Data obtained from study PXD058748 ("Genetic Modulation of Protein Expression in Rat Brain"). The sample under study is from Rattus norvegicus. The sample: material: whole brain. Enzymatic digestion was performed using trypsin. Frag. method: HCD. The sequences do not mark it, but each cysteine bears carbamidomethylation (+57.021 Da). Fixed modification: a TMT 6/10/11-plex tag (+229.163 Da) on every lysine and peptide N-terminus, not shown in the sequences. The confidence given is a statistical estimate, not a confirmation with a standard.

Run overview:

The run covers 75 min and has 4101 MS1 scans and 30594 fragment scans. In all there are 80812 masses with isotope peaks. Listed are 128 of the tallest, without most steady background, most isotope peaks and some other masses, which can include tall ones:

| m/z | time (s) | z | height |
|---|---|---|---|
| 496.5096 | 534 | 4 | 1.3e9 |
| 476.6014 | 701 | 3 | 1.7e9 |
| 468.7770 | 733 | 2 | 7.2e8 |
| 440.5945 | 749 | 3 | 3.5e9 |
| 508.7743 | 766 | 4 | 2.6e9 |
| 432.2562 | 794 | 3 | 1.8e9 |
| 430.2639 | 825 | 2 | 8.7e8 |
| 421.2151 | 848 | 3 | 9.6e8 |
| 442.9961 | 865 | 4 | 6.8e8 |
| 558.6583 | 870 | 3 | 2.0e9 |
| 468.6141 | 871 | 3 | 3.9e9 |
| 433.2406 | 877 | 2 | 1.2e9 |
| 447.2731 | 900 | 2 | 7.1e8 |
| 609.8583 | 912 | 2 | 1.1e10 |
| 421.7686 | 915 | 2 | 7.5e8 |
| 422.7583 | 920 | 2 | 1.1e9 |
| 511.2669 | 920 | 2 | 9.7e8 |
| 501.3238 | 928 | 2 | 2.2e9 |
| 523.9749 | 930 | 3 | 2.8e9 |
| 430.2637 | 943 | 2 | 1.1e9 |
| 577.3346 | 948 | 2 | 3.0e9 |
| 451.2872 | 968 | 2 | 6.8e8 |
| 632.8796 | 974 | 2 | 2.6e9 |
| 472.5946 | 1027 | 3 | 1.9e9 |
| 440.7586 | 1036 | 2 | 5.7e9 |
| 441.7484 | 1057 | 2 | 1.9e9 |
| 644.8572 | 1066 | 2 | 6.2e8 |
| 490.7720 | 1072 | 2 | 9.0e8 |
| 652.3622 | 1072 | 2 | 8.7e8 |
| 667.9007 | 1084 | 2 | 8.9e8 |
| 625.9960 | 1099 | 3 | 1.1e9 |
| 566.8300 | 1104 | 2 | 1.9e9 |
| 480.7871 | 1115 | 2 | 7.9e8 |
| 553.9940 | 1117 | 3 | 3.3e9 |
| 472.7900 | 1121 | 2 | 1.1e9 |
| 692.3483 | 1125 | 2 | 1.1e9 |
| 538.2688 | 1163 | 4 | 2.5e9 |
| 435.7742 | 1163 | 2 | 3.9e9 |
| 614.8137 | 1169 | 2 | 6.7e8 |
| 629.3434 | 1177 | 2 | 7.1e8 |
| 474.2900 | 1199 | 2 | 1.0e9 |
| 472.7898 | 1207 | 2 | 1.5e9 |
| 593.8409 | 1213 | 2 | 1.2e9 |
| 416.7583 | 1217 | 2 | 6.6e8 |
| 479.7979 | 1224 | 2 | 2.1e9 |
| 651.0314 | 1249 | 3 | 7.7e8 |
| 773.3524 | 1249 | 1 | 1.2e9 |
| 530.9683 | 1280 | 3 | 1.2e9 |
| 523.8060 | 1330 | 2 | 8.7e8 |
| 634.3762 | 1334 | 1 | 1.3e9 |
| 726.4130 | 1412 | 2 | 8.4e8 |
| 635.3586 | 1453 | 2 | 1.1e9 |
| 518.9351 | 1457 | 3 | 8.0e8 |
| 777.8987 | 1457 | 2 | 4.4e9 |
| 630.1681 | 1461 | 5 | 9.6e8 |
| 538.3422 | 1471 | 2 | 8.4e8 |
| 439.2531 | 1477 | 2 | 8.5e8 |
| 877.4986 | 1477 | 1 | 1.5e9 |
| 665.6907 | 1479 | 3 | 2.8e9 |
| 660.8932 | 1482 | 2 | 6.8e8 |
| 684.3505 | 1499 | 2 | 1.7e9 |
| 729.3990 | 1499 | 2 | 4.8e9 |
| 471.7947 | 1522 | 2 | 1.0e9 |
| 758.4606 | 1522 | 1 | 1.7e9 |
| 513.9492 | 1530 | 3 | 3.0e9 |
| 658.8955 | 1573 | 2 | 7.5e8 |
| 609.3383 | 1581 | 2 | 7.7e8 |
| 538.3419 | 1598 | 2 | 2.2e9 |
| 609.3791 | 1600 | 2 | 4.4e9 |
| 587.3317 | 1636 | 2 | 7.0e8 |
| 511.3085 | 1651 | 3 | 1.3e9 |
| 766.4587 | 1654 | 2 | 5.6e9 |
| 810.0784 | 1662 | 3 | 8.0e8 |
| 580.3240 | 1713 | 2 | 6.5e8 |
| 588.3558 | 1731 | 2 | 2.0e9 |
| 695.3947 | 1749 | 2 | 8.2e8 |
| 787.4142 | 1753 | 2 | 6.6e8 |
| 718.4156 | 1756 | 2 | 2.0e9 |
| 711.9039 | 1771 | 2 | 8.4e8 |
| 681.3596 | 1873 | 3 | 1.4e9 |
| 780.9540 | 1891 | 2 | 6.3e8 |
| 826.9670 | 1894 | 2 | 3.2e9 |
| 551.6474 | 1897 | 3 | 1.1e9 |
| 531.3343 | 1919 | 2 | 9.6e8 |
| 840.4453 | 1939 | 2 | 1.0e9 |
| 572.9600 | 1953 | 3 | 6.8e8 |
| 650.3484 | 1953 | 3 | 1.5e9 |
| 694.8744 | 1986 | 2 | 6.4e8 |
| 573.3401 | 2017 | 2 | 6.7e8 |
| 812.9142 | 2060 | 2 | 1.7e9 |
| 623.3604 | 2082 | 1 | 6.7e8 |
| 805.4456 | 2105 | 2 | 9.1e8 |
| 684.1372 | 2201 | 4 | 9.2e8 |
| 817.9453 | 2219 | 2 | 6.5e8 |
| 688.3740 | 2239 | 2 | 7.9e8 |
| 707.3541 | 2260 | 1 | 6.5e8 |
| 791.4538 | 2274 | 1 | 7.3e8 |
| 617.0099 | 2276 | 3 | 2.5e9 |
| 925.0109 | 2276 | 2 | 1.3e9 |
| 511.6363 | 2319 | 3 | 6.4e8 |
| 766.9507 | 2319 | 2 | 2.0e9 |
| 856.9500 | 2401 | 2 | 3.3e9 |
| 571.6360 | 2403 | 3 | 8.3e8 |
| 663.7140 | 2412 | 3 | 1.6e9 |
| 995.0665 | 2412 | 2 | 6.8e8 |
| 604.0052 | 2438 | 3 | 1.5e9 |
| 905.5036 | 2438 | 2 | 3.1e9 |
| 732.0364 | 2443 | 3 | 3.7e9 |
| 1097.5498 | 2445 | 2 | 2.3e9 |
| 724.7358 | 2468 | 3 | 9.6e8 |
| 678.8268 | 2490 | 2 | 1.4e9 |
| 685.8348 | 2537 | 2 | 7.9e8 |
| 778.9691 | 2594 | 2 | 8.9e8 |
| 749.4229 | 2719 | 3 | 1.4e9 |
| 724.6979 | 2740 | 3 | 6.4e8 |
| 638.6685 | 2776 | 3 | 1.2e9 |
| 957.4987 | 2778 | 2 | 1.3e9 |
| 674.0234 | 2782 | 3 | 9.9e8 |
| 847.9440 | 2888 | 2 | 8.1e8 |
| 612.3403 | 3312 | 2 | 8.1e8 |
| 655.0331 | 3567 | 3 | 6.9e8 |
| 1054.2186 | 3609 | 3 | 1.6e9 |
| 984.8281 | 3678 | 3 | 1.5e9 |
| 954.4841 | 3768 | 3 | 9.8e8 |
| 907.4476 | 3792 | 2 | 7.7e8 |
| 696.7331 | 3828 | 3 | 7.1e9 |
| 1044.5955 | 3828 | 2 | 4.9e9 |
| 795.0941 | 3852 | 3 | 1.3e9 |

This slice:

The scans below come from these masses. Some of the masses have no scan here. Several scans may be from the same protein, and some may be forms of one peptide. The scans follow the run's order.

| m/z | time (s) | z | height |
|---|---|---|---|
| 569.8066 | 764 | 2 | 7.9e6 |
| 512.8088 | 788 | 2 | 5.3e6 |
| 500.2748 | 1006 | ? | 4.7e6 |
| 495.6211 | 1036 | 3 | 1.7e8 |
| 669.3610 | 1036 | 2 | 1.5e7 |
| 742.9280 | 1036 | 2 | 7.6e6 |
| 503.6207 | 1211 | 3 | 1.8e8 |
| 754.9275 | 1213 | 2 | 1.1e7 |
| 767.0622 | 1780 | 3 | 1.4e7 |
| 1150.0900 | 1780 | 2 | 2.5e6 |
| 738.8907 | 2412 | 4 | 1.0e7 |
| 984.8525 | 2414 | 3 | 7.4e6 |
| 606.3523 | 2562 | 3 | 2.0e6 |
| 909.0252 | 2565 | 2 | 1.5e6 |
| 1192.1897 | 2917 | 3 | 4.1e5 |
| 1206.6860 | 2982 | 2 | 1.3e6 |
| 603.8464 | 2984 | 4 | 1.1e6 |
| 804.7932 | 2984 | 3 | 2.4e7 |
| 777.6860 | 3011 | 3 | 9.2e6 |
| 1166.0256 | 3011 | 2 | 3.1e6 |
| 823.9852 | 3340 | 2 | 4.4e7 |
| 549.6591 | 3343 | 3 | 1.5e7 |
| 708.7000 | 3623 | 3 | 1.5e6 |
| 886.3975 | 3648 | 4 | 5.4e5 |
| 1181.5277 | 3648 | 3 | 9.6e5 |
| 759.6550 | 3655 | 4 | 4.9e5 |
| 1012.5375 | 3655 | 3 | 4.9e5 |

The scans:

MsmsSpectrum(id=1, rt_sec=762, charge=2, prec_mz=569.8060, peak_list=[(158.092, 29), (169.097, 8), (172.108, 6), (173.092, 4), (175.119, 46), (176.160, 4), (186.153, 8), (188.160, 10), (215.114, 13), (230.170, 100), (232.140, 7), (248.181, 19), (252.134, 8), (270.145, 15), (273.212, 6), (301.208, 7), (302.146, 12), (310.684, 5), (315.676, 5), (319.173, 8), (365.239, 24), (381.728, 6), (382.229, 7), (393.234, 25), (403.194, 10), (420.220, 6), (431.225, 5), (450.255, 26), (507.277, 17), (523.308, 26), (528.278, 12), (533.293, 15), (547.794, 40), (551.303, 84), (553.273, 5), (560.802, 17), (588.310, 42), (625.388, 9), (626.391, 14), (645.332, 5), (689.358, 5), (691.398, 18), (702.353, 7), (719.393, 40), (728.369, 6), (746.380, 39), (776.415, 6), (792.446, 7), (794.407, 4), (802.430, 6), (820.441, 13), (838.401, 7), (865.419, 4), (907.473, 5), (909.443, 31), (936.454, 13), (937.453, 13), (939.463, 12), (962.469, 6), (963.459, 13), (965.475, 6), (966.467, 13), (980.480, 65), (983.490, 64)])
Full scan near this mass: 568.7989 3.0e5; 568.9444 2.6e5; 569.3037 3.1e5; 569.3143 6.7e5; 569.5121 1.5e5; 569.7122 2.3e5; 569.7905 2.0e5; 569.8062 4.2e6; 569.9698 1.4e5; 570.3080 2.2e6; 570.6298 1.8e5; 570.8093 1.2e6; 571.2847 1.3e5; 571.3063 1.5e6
Peak identities: 175.119: y(1) | 232.140: y(2) | 319.173: y(3) | 420.220: y(4) | 588.310: y(6) | 689.358: y(7) | 746.380: y(8) | 393.234: b(1) | 450.255: b(2) | 551.303: b(3) | 719.393: b(5) | 820.441: b(6) | 907.473: b(7) | 158.092: y(1)-NH3 | 215.114: y(2)-NH3 | 302.146: y(3)-NH3 | 403.194: y(4)-NH3 | 728.369: y(8)-H2O | 533.293: b(3)-H2O | 802.430: b(6)-H2O | 365.239: a(1) | 523.308: a(3) | 691.398: a(5) | 792.446: a(6) | 560.802: precursor-H2O^2 | 169.097: int PA | 173.092: int AT | 252.134: int TPA-H2O | 270.145: int TPA | 230.170: intact tag
Proposed peptide: YGTPATSGR
P(correct): 0.99
Also possible: -

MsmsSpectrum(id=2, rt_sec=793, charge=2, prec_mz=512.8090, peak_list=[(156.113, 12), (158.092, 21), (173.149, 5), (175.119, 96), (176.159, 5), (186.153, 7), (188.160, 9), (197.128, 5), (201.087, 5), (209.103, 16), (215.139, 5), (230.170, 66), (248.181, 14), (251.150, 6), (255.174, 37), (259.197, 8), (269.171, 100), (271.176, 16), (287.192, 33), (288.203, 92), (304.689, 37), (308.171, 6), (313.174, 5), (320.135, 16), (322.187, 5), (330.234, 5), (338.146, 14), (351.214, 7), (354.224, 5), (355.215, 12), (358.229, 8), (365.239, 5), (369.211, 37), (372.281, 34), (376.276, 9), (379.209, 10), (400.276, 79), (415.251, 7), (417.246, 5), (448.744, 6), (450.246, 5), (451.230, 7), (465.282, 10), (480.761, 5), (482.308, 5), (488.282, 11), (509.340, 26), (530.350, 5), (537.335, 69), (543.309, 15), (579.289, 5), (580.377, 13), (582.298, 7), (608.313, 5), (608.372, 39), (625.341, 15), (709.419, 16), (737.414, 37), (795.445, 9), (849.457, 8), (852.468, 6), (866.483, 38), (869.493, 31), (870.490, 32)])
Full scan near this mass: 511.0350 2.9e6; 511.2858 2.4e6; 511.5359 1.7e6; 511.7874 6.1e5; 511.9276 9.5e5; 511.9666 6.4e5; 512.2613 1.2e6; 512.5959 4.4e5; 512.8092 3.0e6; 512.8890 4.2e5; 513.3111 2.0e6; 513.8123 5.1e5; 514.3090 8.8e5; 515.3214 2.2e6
Peak identities: 175.119: y(1) | 288.203: y(2) | 417.246: y(3) | 488.282: y(4) | 625.341: y(5) | 313.174: y(5)^2 | 287.192: b(1) | 400.276: b(2) | 537.335: b(3) | 608.372: b(4) | 304.689: b(4)^2 | 737.414: b(5) | 369.211: b(5)^2 | 158.092: y(1)-NH3 | 271.176: y(2)-NH3 | 608.313: y(5)-NH3 | 259.197: a(1) | 372.281: a(2) | 509.340: a(3) | 580.377: a(4) | 709.419: a(5) | 201.087: int AE | 209.103: int HA | 251.150: int LH | 320.135: int HAE-H2O | 322.187: int LHA | 338.146: int HAE | 451.230: int LHAE | 230.170: intact tag
Proposed peptide: GLHAEIR
P(correct): 0.85
Also possible: -

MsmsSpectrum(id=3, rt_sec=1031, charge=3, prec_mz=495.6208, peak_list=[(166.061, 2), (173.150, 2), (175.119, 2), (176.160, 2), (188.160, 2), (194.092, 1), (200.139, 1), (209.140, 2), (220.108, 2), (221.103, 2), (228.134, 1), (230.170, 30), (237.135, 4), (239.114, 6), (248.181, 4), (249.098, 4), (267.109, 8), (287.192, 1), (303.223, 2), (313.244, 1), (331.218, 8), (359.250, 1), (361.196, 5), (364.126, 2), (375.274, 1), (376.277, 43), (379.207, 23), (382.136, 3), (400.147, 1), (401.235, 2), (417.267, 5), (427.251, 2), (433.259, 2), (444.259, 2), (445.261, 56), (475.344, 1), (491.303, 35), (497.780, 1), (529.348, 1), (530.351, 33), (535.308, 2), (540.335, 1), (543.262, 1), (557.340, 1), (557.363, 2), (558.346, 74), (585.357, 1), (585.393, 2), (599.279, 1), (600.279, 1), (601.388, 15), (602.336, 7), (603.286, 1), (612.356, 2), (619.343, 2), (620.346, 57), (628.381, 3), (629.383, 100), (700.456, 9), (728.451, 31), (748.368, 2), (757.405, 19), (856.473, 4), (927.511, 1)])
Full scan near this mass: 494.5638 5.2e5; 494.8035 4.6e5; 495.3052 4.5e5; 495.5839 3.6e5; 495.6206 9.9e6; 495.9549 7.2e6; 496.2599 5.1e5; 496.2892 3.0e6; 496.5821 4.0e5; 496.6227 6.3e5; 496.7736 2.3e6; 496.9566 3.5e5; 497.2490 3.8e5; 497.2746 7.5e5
Peak identities: 376.277: y(1) | 491.303: y(2) | 620.346: y(3) | 757.405: y(4) | 379.207: y(4)^2 | 856.473: y(5) | 927.511: y(6) | 331.218: b(1) | 445.261: b(2) | 558.346: b(3) | 629.383: b(4) | 728.451: b(5) | 433.259: b(6)^2 | 497.780: b(7)^2 | 359.250: y(1)-NH3 | 602.336: y(3)-H2O | 427.251: b(2)-H2O | 540.335: b(3)-H2O | 612.356: b(4)-NH3 | 303.223: a(1) | 417.267: a(2) | 530.351: a(3) | 601.388: a(4) | 700.456: a(5) | 200.139: int NL-CO | 209.140: int VH-CO | 228.134: int NL | 237.135: int VH | 239.114: int HE-CO | 249.098: int HE-H2O | 267.109: int HE | 364.126: int HED-H2O | 382.136: int HED | 230.170: intact tag
Proposed peptide: TNLAVHEDK
P(correct): 0.99
Also possible: -

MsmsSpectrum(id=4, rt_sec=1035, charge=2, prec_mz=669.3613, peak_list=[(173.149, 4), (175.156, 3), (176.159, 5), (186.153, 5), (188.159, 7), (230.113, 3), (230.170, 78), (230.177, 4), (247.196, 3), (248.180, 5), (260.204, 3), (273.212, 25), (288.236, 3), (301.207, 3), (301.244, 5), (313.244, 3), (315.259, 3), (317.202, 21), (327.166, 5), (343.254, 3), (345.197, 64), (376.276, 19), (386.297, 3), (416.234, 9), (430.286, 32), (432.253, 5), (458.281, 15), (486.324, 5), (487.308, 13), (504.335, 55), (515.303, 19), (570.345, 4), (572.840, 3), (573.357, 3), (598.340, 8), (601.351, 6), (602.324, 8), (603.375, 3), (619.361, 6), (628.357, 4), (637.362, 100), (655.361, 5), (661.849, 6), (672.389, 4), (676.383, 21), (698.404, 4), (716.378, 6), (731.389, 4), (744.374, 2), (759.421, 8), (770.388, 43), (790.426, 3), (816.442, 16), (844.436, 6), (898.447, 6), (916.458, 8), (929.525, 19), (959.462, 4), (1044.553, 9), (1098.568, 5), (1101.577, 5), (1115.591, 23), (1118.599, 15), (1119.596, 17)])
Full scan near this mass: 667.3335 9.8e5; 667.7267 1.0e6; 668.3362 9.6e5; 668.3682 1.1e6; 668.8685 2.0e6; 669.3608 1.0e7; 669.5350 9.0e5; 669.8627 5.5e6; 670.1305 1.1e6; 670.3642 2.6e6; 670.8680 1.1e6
Peak identities: 376.276: y(1) | 504.335: y(2) | 619.361: y(3) | 676.383: y(4) | 345.197: b(1) | 458.281: b(2) | 515.303: b(3) | 486.324: y(2)-H2O | 601.351: y(3)-H2O | 759.421: y(5)-CH4SO | 816.442: y(6)-CH4SO | 929.525: y(7)-CH4SO | 598.340: b(4)-CH4SO | 655.361: b(5)-CH4SO | 770.388: b(6)-CH4SO | 898.447: b(7)-CH4SO | 317.202: a(1) | 430.286: a(2) | 487.308: a(3) | 637.362: precursor-CH4SO^2 | 230.170: intact tag
Proposed peptide: DLGM[Oxidation]GDQK
P(correct): 0.99
Also possible: -

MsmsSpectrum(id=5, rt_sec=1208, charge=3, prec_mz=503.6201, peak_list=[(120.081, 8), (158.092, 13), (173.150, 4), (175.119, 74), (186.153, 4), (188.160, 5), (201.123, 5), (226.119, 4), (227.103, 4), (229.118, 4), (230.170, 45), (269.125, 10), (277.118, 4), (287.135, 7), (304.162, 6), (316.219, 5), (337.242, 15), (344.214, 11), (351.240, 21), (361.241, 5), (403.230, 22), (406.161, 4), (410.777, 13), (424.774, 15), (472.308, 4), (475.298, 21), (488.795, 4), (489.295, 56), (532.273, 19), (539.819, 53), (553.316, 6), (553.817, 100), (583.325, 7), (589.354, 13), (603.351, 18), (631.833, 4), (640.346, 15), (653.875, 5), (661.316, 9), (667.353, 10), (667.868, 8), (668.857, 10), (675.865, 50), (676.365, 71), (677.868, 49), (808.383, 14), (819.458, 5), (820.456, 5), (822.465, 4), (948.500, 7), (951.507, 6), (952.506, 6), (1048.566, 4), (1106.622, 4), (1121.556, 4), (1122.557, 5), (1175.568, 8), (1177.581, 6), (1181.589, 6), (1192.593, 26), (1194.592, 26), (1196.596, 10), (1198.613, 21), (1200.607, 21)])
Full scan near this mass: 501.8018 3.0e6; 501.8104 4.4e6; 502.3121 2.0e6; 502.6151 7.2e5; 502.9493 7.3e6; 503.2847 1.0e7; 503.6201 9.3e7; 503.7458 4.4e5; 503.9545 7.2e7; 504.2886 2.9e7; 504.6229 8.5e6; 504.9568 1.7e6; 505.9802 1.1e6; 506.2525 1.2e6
Peak identities: 175.119: y(1) | 304.162: y(2) | 403.230: y(3) | 532.273: y(4) | 661.316: y(5) | 808.383: y(6) | 583.325: y(7)^2 | 344.214: b(1) | 351.240: b(2)^2 | 424.774: b(3)^2 | 489.295: b(4)^2 | 1106.622: b(5) | 553.817: b(5)^2 | 603.351: b(6)^2 | 667.868: b(7)^2 | 158.092: y(1)-NH3 | 287.135: y(2)-NH3 | 316.219: a(1) | 201.123: int EV-CO | 229.118: int EV | 277.118: int FE | 406.161: int FEE | 120.081: immonium F | 230.170: intact tag
Proposed peptide: NKFEEVER
P(correct): 0.99
Also possible: -

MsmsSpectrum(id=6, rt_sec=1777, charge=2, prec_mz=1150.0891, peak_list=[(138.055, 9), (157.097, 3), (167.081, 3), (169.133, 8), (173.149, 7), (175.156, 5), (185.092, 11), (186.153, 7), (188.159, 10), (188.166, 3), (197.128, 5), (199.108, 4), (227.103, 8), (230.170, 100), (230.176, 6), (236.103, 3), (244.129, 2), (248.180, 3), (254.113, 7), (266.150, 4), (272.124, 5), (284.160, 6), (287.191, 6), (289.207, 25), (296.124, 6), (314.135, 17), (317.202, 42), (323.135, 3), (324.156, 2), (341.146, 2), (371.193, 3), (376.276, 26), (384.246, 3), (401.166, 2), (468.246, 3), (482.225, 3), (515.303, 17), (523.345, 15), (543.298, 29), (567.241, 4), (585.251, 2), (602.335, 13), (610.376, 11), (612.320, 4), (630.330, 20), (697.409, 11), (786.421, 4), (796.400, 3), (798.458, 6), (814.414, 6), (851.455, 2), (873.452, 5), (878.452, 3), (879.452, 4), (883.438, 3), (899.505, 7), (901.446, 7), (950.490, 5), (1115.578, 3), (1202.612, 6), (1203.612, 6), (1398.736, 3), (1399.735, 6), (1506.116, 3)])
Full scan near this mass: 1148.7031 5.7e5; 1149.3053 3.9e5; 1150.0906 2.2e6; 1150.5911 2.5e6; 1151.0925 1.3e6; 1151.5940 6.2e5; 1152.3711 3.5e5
Peak identities: 376.276: y(1) | 523.345: y(2) | 610.376: y(3) | 697.409: y(4) | 798.458: y(5) | 899.505: y(6) | 1115.578: y(8) | 1202.612: y(9) | 1398.736: y(11) | 317.202: b(1) | 543.298: b(3) | 630.330: b(4) | 814.414: b(6) | 901.446: b(7) | 612.320: b(4)-H2O | 796.400: b(6)-H2O | 883.438: b(7)-H2O | 289.207: a(1) | 515.303: a(3) | 602.335: a(4) | 786.421: a(6) | 873.452: a(7) | 157.097: int SP-CO | 167.081: int SP-H2O | 169.133: int PV-CO | 185.092: int SP | 197.128: int PV | 199.108: int PE-CO | 227.103: int PE | 254.113: int SPS-H2O | 266.150: int SPV-H2O | 272.124: int SPS | 284.160: int SPV | 296.124: int PES-H2O | 314.135: int PES | 371.193: int SSPV | 401.166: int ESPS | 468.246: int PSSPV | 585.251: int PESPSS | 230.170: intact tag | 1203.612: y(9) isotope
Proposed peptide: SPESPSSPVSSETTSSFK
P(correct): 0.99
Also possible: -

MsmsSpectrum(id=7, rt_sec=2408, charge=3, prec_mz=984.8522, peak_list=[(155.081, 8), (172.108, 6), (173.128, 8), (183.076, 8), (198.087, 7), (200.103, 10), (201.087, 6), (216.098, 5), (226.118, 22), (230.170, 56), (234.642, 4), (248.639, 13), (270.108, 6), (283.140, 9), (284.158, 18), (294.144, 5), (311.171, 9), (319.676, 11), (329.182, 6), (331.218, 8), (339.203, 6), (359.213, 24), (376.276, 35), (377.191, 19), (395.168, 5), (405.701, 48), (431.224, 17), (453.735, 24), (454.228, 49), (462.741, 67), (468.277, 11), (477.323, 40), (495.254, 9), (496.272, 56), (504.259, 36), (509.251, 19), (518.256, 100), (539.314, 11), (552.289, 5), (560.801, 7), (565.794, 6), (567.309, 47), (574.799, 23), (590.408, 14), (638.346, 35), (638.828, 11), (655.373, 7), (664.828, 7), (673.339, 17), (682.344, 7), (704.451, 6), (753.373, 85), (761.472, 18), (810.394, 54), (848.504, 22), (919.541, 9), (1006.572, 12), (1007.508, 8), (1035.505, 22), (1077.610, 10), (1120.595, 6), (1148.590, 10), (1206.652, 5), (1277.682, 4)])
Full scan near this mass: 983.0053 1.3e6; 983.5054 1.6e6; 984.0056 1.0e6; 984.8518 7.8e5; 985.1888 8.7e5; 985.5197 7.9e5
Peak identities: 376.276: y(1) | 477.323: y(2) | 590.408: y(3) | 704.451: y(4) | 761.472: y(5) | 848.504: y(6) | 919.541: y(7) | 1006.572: y(8) | 1077.610: y(9) | 539.314: y(9)^2 | 1206.652: y(10) | 1277.682: y(11) | 359.213: b(1) | 496.272: b(2) | 248.639: b(2)^2 | 567.309: b(3) | 284.158: b(3)^2 | 638.346: b(4) | 319.676: b(4)^2 | 753.373: b(5) | 377.191: b(5)^2 | 810.394: b(6) | 405.701: b(6)^2 | 454.228: b(7)^2 | 1035.505: b(8) | 518.256: b(8)^2 | 1148.590: b(9) | 574.799: b(9)^2 | 638.828: b(10)^2 | 682.344: b(11)^2 | 509.251: b(8)-H2O^2 | 565.794: b(9)-H2O^2 | 673.339: b(11)-H2O^2 | 331.218: a(1) | 468.277: a(2) | 1007.508: a(8) | 1120.595: a(9) | 155.081: int GP | 172.108: int AQ-CO | 183.076: int AE-H2O | 198.087: int QS-H2O | 200.103: int AQ | 201.087: int AE | 216.098: int QS | 226.118: int PQ | 270.108: int DGP | 283.140: int GPQ | 311.171: int LQS-H2O | 329.182: int LQS | 339.203: int PQL | 395.168: int HAAD | 230.170: intact tag
Proposed peptide: EHAADGPQLQSLAQAEASASGNLTK
P(correct): 0.99
Also possible: -

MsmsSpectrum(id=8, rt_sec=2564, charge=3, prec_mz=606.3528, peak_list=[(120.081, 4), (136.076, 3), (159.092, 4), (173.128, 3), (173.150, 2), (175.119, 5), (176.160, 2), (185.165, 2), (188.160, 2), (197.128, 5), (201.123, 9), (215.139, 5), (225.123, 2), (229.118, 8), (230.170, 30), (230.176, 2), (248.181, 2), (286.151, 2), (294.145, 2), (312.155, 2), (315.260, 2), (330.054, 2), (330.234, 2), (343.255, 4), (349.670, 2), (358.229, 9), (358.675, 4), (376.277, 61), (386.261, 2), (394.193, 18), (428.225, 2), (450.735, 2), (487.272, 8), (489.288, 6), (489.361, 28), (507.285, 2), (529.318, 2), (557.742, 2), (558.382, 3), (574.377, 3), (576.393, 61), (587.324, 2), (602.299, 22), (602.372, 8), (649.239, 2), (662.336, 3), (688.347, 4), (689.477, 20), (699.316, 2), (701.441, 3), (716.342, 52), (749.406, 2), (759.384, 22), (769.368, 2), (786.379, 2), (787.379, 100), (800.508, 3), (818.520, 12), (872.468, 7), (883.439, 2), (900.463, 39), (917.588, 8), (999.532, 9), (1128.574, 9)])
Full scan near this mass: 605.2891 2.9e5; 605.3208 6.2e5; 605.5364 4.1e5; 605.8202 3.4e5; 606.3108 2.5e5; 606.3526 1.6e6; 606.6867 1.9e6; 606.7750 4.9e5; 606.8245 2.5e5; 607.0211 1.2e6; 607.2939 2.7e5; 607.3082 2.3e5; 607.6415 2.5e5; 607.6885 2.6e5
Peak identities: 376.277: y(1) | 489.361: y(2) | 576.393: y(3) | 689.477: y(4) | 818.520: y(5) | 917.588: y(6) | 358.229: b(1) | 487.272: b(2) | 602.299: b(3) | 716.342: b(4) | 787.379: b(5) | 900.463: b(6) | 999.532: b(7) | 1128.574: b(8) | 558.382: y(3)-H2O | 800.508: y(5)-H2O | 699.316: b(4)-NH3 | 769.368: b(5)-H2O | 883.439: b(6)-NH3 | 330.234: a(1) | 688.347: a(4) | 759.384: a(5) | 872.468: a(6) | 173.128: int IS-CO | 201.123: int IS | 229.118: int VE | 230.170: intact tag
Proposed peptide: QEDNAIVEISLK
P(correct): 0.99
Also possible: -

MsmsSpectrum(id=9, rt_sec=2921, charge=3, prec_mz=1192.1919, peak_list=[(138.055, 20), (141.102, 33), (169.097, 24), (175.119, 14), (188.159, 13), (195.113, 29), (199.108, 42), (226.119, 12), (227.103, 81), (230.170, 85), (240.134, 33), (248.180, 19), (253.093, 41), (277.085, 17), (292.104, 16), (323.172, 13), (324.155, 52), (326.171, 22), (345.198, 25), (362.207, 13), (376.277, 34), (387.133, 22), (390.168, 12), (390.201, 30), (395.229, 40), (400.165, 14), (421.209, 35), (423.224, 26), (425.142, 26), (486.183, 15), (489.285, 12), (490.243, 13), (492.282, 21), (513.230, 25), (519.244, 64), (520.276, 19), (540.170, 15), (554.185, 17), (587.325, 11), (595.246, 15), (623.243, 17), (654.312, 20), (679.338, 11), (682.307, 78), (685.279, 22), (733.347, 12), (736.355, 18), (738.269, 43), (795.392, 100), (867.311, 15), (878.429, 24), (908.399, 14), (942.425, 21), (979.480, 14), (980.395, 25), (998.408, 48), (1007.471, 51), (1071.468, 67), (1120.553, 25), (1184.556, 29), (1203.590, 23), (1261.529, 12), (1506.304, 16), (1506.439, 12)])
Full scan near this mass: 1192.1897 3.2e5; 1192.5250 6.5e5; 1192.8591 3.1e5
Peak identities: 513.230: y(4) | 685.279: y(6) | 998.408: y(9) | 390.201: b(1) | 519.244: b(2) | 682.307: b(3) | 795.392: b(4) | 942.425: b(5) | 1071.468: b(6) | 1184.556: b(7) | 980.395: y(9)-H2O | 878.429: b(5)-CH4SO | 1007.471: b(6)-CH4SO | 1120.553: b(7)-CH4SO | 362.207: a(1) | 654.312: a(3) | 240.134: int PAA | 324.155: int PEP | 326.171: int PEV | 387.133: int CPE | 390.168: int LM[Oxidation]E | 400.165: int PAAC | 421.209: int PEPP | 423.224: int PPEV | 425.142: int DGDH | 486.183: int PTDGD | 520.276: int PPPEV | 623.243: int PTDGDH | 230.170: intact tag
Proposed peptide: CEYLM[Oxidation]ELM[Oxidation]TPAACPEPPPEVPTDGDHDEL
P(correct): 0.90
Also possible: -

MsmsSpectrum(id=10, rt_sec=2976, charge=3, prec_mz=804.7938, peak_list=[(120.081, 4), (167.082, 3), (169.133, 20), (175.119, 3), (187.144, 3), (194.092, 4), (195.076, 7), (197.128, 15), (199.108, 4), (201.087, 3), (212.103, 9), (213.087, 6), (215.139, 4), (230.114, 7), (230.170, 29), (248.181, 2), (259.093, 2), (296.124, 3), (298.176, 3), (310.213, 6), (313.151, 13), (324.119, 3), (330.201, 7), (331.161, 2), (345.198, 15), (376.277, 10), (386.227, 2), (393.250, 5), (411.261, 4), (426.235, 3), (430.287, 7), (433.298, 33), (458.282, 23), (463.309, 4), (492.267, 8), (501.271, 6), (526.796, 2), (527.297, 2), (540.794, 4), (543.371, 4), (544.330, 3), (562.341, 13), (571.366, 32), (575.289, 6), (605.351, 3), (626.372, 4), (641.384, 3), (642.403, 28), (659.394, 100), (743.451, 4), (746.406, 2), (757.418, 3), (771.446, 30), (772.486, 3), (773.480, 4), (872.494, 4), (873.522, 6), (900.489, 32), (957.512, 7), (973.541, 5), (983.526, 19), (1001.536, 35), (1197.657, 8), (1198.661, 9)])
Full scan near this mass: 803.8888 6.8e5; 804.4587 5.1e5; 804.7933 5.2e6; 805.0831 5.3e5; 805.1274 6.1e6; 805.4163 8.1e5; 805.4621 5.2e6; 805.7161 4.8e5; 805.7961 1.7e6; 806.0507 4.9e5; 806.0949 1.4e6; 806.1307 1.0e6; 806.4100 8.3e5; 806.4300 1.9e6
Peak identities: 376.277: y(1) | 433.298: y(2) | 562.341: y(3) | 659.394: y(4) | 330.201: y(4)^2 | 873.522: y(6) | 345.198: b(1) | 458.282: b(2) | 571.366: b(3) | 642.403: b(4) | 771.446: b(5) | 900.489: b(6) | 1001.536: b(7) | 1197.657: b(9) | 544.330: y(3)-H2O | 641.384: y(4)-H2O | 983.526: b(7)-H2O | 430.287: a(2) | 543.371: a(3) | 743.451: a(5) | 872.494: a(6) | 973.541: a(7) | 169.133: int PV-CO | 187.144: int LT-CO | 197.128: int PV | 199.108: int TP | 201.087: int AE | 212.103: int TQ-H2O | 215.139: int LT | 230.114: int TQ | 259.093: int EE | 298.176: int TPV | 310.213: int PVL | 313.151: int TQT-H2O | 331.161: int TQT | 411.261: int TPVL | 230.170: intact tag | 1198.661: b(9) isotope
Proposed peptide: DIIAEETPVLTQTLPEGK
P(correct): 0.99
Also possible: -

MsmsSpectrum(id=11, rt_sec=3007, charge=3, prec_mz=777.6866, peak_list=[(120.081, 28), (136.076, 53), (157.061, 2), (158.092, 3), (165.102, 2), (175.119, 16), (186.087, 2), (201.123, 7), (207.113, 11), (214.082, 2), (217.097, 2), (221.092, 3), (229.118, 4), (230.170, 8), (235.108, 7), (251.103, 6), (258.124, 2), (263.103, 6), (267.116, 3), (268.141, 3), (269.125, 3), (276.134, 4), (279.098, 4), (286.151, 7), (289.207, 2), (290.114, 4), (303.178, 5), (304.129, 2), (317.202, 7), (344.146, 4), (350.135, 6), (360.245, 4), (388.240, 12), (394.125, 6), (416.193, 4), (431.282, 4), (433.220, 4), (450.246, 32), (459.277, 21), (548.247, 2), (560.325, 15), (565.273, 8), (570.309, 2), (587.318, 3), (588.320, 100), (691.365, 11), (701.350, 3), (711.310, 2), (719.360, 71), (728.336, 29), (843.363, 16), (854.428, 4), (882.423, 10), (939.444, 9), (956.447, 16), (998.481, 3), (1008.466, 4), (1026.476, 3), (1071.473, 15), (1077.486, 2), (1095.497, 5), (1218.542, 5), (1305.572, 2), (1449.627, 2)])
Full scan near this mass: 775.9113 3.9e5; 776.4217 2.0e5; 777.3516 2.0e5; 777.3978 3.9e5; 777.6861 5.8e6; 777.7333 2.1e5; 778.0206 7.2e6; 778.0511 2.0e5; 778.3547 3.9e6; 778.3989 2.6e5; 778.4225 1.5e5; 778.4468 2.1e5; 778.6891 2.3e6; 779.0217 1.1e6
Peak identities: 175.119: y(1) | 303.178: y(2) | 450.246: y(3) | 565.273: y(4) | 728.336: y(5) | 843.363: y(6) | 956.447: y(7) | 1071.473: y(8) | 1218.542: y(9) | 1305.572: y(10) | 1449.627: y(12) | 317.202: b(1) | 388.240: b(2) | 459.277: b(3) | 588.320: b(4) | 719.360: b(5) | 882.423: b(6) | 939.444: b(7) | 1026.476: b(8) | 158.092: y(1)-NH3 | 286.151: y(2)-NH3 | 433.220: y(3)-NH3 | 548.247: y(4)-NH3 | 711.310: y(5)-NH3 | 570.309: b(4)-H2O | 701.350: b(5)-H2O | 1008.466: b(8)-H2O | 1095.497: b(9)-H2O | 289.207: a(1) | 360.245: a(2) | 431.282: a(3) | 560.325: a(4) | 691.365: a(5) | 854.428: a(6) | 998.481: a(8) | 201.123: int DL-CO | 207.113: int SF-CO | 217.097: int SF-H2O | 221.092: int YG | 229.118: int DL | 235.108: int SF | 251.103: int DY-CO | 263.103: int FD | 276.134: int FQ | 279.098: int DY | 344.146: int DLD | 350.135: int SFD | 394.125: int DYD | 120.081: immonium F | 136.076: immonium Y | 230.170: intact tag
Proposed peptide: SAAEMYGSSFDLDYDFQR
P(correct): 0.99
Also possible: -

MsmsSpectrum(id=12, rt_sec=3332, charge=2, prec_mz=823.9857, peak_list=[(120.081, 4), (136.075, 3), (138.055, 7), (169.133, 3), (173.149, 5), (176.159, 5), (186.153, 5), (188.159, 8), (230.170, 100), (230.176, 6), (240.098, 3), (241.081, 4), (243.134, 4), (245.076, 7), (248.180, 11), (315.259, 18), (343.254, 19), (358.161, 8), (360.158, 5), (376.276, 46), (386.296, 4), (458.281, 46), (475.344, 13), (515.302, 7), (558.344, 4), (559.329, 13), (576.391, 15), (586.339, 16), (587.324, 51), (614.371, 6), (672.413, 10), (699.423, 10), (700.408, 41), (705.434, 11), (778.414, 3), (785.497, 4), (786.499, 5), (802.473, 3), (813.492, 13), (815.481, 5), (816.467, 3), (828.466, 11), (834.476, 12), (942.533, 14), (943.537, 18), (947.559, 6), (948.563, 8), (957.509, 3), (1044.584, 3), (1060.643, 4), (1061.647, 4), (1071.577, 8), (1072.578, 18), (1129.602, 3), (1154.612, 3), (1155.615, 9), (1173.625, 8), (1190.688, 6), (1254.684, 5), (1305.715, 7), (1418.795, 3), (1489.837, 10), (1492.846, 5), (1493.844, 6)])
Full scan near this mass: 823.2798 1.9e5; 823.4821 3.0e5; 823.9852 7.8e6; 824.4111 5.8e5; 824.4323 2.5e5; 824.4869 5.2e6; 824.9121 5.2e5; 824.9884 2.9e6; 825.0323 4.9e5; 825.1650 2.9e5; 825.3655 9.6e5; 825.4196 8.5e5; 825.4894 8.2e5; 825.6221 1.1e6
Peak identities: 376.276: y(1) | 475.344: y(2) | 576.391: y(3) | 705.434: y(4) | 834.476: y(5) | 947.559: y(6) | 1060.643: y(7) | 343.254: b(1) | 458.281: b(2) | 587.324: b(3) | 700.408: b(4) | 813.492: b(5) | 942.533: b(6) | 1071.577: b(7) | 816.467: y(5)-H2O | 586.339: y(8)-H2O^2 | 1154.612: b(8)-H2O | 315.259: a(1) | 559.329: a(3) | 672.413: a(4) | 785.497: a(5) | 243.134: int EL | 245.076: int DE | 358.161: int DEL | 230.170: intact tag | 1061.647: y(7) isotope
Proposed peptide: IDELIEETVK
P(correct): 0.99
Also possible: -

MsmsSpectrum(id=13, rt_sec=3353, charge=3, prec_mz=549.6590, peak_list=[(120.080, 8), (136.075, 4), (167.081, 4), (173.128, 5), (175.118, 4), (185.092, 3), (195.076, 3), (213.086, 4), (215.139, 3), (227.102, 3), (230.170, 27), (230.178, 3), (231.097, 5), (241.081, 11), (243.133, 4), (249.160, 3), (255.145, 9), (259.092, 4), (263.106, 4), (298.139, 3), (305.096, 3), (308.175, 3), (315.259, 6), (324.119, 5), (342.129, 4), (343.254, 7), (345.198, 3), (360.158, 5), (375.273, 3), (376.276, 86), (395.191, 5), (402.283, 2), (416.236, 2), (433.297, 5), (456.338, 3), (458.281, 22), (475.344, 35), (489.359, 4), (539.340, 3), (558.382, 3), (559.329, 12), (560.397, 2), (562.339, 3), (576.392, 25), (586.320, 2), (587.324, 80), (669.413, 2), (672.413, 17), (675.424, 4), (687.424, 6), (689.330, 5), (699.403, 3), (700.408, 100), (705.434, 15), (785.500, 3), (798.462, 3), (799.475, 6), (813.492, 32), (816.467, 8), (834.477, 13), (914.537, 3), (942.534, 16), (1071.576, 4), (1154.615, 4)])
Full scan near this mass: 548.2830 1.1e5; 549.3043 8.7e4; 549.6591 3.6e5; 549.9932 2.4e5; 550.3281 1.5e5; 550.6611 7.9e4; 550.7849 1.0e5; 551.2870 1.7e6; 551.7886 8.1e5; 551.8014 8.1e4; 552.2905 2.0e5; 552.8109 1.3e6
Same neutral mass as scan 12, at another charge and at about the same time. Recurring here: scan 12's b(5), b(6), b(7), y(1), y(2), y(3), y(4) and y(5).
Peak identities: 376.276: y(1) | 475.344: y(2) | 576.392: y(3) | 705.434: y(4) | 834.477: y(5) | 343.254: b(1) | 458.281: b(2) | 587.324: b(3) | 700.408: b(4) | 813.492: b(5) | 942.534: b(6) | 1071.576: b(7) | 558.382: y(3)-H2O | 687.424: y(4)-H2O | 816.467: y(5)-H2O | 1154.615: b(8)-H2O | 315.259: a(1) | 559.329: a(3) | 672.413: a(4) | 785.500: a(5) | 914.537: a(6) | 213.086: int ET-H2O | 215.139: int EL-CO | 231.097: int ET | 241.081: int EE-H2O | 243.133: int EL | 259.092: int EE | 230.170: intact tag
Proposed peptide: IDELIEETVK
P(correct): 0.99
Also possible: -

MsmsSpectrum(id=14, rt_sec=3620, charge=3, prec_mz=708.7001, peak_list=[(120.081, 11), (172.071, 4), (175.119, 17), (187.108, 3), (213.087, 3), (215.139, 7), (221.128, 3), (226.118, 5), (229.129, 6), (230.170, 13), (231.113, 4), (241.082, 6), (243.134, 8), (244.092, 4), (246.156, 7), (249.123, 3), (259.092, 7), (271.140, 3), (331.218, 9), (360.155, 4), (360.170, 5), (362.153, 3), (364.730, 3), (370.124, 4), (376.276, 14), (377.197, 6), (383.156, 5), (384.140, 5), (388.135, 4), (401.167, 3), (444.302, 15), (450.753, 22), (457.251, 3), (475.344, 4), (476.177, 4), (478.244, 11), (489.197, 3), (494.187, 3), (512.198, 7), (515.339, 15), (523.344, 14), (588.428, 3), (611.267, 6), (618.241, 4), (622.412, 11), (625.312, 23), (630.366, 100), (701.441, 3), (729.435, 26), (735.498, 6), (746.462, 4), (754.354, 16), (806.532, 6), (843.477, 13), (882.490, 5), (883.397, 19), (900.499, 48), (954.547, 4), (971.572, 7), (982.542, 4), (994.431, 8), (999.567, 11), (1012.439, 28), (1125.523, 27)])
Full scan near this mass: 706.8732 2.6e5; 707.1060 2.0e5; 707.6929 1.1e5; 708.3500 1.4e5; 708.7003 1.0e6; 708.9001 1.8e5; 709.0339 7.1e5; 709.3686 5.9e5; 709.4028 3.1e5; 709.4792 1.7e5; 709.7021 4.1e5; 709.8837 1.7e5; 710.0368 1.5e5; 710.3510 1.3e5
Peak identities: 175.119: y(1) | 246.156: y(2) | 377.197: y(3) | 478.244: y(4) | 625.312: y(5) | 754.354: y(6) | 883.397: y(7) | 1012.439: y(8) | 1125.523: y(9) | 331.218: b(1) | 444.302: b(2) | 515.339: b(3) | 630.366: b(4) | 729.435: b(5) | 843.477: b(6) | 900.499: b(7) | 999.567: b(8) | 229.129: y(2)-NH3 | 360.170: y(3)-NH3 | 231.113: y(4)-NH3^2 | 994.431: y(8)-H2O | 882.490: b(7)-H2O | 982.542: b(8)-NH3 | 701.441: a(5) | 971.572: a(8) | 172.071: int NG | 215.139: int IE-CO | 221.128: int FT-CO | 241.082: int EE-H2O | 243.134: int IE | 249.123: int FT | 259.092: int EE | 271.140: int VNG | 370.124: int EEE-H2O | 388.135: int EEE | 120.081: immonium F | 230.170: intact tag
Proposed peptide: TLADVNGVIEEEFTMAR
P(correct): 0.99
Also possible: -

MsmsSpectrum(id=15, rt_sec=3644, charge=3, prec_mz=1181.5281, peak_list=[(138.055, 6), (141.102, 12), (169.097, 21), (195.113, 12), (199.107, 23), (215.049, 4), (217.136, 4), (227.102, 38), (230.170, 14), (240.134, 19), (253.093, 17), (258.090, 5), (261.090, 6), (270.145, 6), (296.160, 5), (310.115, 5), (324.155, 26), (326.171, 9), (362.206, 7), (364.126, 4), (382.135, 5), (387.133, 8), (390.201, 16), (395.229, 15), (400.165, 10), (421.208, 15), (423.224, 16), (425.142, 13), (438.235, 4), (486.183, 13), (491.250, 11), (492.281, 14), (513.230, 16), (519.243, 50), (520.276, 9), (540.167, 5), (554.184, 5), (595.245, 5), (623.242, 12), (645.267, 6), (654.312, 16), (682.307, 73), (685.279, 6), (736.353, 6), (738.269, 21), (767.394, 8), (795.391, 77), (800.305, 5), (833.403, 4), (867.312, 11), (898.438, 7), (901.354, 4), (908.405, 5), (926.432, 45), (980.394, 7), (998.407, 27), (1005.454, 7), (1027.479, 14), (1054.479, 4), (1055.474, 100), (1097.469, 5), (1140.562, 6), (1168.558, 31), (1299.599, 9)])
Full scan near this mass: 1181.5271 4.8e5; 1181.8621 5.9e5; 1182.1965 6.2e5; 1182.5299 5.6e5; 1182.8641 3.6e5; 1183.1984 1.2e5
Relative to scan 9, the neutral mass is about 31.99 Da lighter. Shared peaks include scan 9's b(1), b(2), b(3), b(4), y(4), y(6) and y(9).
Peak identities: 513.230: y(4) | 685.279: y(6) | 800.305: y(7) | 901.354: y(8) | 998.407: y(9) | 1097.469: y(10) | 390.201: b(1) | 519.243: b(2) | 682.307: b(3) | 795.391: b(4) | 926.432: b(5) | 1055.474: b(6) | 1168.558: b(7) | 1299.599: b(8) | 980.394: y(9)-H2O | 362.206: a(1) | 491.250: a(2) | 654.312: a(3) | 767.394: a(4) | 898.438: a(5) | 1027.479: a(6) | 1140.562: a(7) | 141.102: int PA-CO | 169.097: int PA | 195.113: int PP | 199.107: int TP | 227.102: int PE | 240.134: int PAA | 253.093: int DH | 258.090: int CP | 261.090: int ME | 270.145: int TPA | 310.115: int GDH | 324.155: int PEP | 326.171: int PEV | 364.126: int HDE-H2O | 382.135: int HDE | 387.133: int CPE | 400.165: int PAAC | 421.208: int PEPP | 423.224: int PPEV | 425.142: int DGDH | 486.183: int PTDGD | 520.276: int PPPEV | 623.242: int PTDGDH | 230.170: intact tag
Proposed peptide: CEYLMELMTPAACPEPPPEVPTDGDHDEL
P(correct): 0.99
Also possible: -

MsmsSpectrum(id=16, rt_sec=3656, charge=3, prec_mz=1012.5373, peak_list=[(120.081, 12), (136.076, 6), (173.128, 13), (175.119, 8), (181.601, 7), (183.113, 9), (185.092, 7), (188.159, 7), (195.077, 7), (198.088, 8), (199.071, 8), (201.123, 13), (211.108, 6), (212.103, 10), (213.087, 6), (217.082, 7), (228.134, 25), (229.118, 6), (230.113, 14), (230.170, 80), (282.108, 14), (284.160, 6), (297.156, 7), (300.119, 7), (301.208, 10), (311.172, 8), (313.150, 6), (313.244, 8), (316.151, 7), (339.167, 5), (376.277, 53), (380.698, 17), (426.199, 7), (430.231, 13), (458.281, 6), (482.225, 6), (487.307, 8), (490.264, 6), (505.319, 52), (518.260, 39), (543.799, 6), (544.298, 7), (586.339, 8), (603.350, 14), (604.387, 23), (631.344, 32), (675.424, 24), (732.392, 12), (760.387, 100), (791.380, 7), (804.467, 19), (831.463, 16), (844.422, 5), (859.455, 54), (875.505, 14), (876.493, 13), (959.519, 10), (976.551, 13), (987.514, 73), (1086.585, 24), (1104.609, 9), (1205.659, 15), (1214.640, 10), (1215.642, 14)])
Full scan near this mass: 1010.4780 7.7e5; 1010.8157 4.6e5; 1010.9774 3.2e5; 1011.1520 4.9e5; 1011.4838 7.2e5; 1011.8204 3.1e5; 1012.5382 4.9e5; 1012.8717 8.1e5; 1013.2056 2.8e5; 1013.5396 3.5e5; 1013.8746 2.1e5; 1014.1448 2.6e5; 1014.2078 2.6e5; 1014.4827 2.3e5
Peak identities: 376.277: y(1) | 505.319: y(2) | 604.387: y(3) | 675.424: y(4) | 804.467: y(5) | 875.505: y(6) | 976.551: y(7) | 1104.609: y(8) | 1205.659: y(9) | 301.208: b(1) | 518.260: b(3) | 631.344: b(4) | 760.387: b(5) | 859.455: b(6) | 987.514: b(7) | 1086.585: b(8) | 1214.640: b(9) | 487.307: y(2)-H2O | 959.519: y(7)-NH3 | 543.799: y(8)-H2O^2 | 544.298: y(8)-NH3^2 | 490.264: a(3) | 603.350: a(4) | 732.392: a(5) | 831.463: a(6) | 173.128: int SL-CO | 183.113: int SL-H2O | 199.071: int DT-H2O | 201.123: int SL | 211.108: int EV-H2O | 212.103: int TQ-H2O | 217.082: int DT | 228.134: int VQ | 229.118: int EV | 230.113: int TQ | 316.151: int SLD | 430.231: int TVTQ | 230.170: intact tag | 1215.642: b(9) isotope
Proposed peptide: AGCIEVQVQSLDTTVTQTAEAVEK
P(correct): 0.99
Also possible: -

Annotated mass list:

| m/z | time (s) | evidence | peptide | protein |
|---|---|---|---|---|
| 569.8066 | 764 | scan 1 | YGTPATSGR | Slc9a7 |
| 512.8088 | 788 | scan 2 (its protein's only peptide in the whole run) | GLHAEIR | Ccdc92 (rests on one peptide) |
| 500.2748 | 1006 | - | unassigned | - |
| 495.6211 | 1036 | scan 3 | TNLAVHEDK | Kif5c |
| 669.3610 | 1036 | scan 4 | DLGM[Oxidation]GDQK | Slc9a7 |
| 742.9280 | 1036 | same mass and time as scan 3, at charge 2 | TNLAVHEDK | Kif5c |
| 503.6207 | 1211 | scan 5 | NKFEEVER | Prkcsh |
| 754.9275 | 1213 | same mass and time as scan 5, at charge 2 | NKFEEVER | Prkcsh |
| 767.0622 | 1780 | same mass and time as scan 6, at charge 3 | SPESPSSPVSSETTSSFK | Akap12 |
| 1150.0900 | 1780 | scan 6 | SPESPSSPVSSETTSSFK | Akap12 |
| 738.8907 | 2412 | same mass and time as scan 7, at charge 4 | EHAADGPQLQSLAQAEASASGNLTK | Akap12 |
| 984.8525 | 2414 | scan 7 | EHAADGPQLQSLAQAEASASGNLTK | Akap12 |
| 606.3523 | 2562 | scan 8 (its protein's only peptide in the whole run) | QEDNAIVEISLK | Ttc19 (rests on one peptide) |
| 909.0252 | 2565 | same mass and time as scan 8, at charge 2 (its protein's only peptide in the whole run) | QEDNAIVEISLK | Ttc19 (rests on one peptide) |
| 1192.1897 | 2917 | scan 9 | CEYLM[Oxidation]ELM[Oxidation]TPAACPEPPPEVPTDGDHDEL | Prkcsh |
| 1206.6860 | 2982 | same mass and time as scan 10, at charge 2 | DIIAEETPVLTQTLPEGK | Akap12 |
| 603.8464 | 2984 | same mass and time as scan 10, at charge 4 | DIIAEETPVLTQTLPEGK | Akap12 |
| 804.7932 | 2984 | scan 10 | DIIAEETPVLTQTLPEGK | Akap12 |
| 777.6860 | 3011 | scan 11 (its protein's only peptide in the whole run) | SAAEMYGSSFDLDYDFQR | Hnrnpc (rests on one peptide) |
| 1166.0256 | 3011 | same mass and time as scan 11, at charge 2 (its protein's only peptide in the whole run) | SAAEMYGSSFDLDYDFQR | Hnrnpc (rests on one peptide) |
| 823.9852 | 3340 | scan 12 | IDELIEETVK | Cadps |
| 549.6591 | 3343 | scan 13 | IDELIEETVK | Cadps |
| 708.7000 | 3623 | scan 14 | TLADVNGVIEEEFTMAR | Kif5c |
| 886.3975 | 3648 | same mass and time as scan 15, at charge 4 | CEYLMELMTPAACPEPPPEVPTDGDHDEL | Prkcsh |
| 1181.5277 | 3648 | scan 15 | CEYLMELMTPAACPEPPPEVPTDGDHDEL | Prkcsh |
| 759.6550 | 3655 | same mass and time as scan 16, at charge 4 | AGCIEVQVQSLDTTVTQTAEAVEK | Akap12 |
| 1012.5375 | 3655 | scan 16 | AGCIEVQVQSLDTTVTQTAEAVEK | Akap12 |

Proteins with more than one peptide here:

- Scans 1 and 4: 2 peptides of Sodium/hydrogen exchanger (Slc9a7, A0ABK0LXD6). These scans cover residues 119-127 and 704-711 of its 727 residues.
- Scans 3 and 14: 2 peptides of Kinesin heavy chain isoform 5C (Kif5c, P56536). These scans cover residues 152-160 and 571-587 of its 955 residues.
- Scans 5, 9 and 15: 2 peptides of Glucosidase 2 subunit beta (Prkcsh, F7EM53). These scans cover residues 372-379 and 497-525 of its 525 residues.
- Scans 6, 7, 10 and 16: 4 peptides of A-kinase anchor protein 12 (Akap12, Q5QD51). These scans cover residues 268-285, 920-937, 1361-1384 and 1611-1635 of its 1687 residues.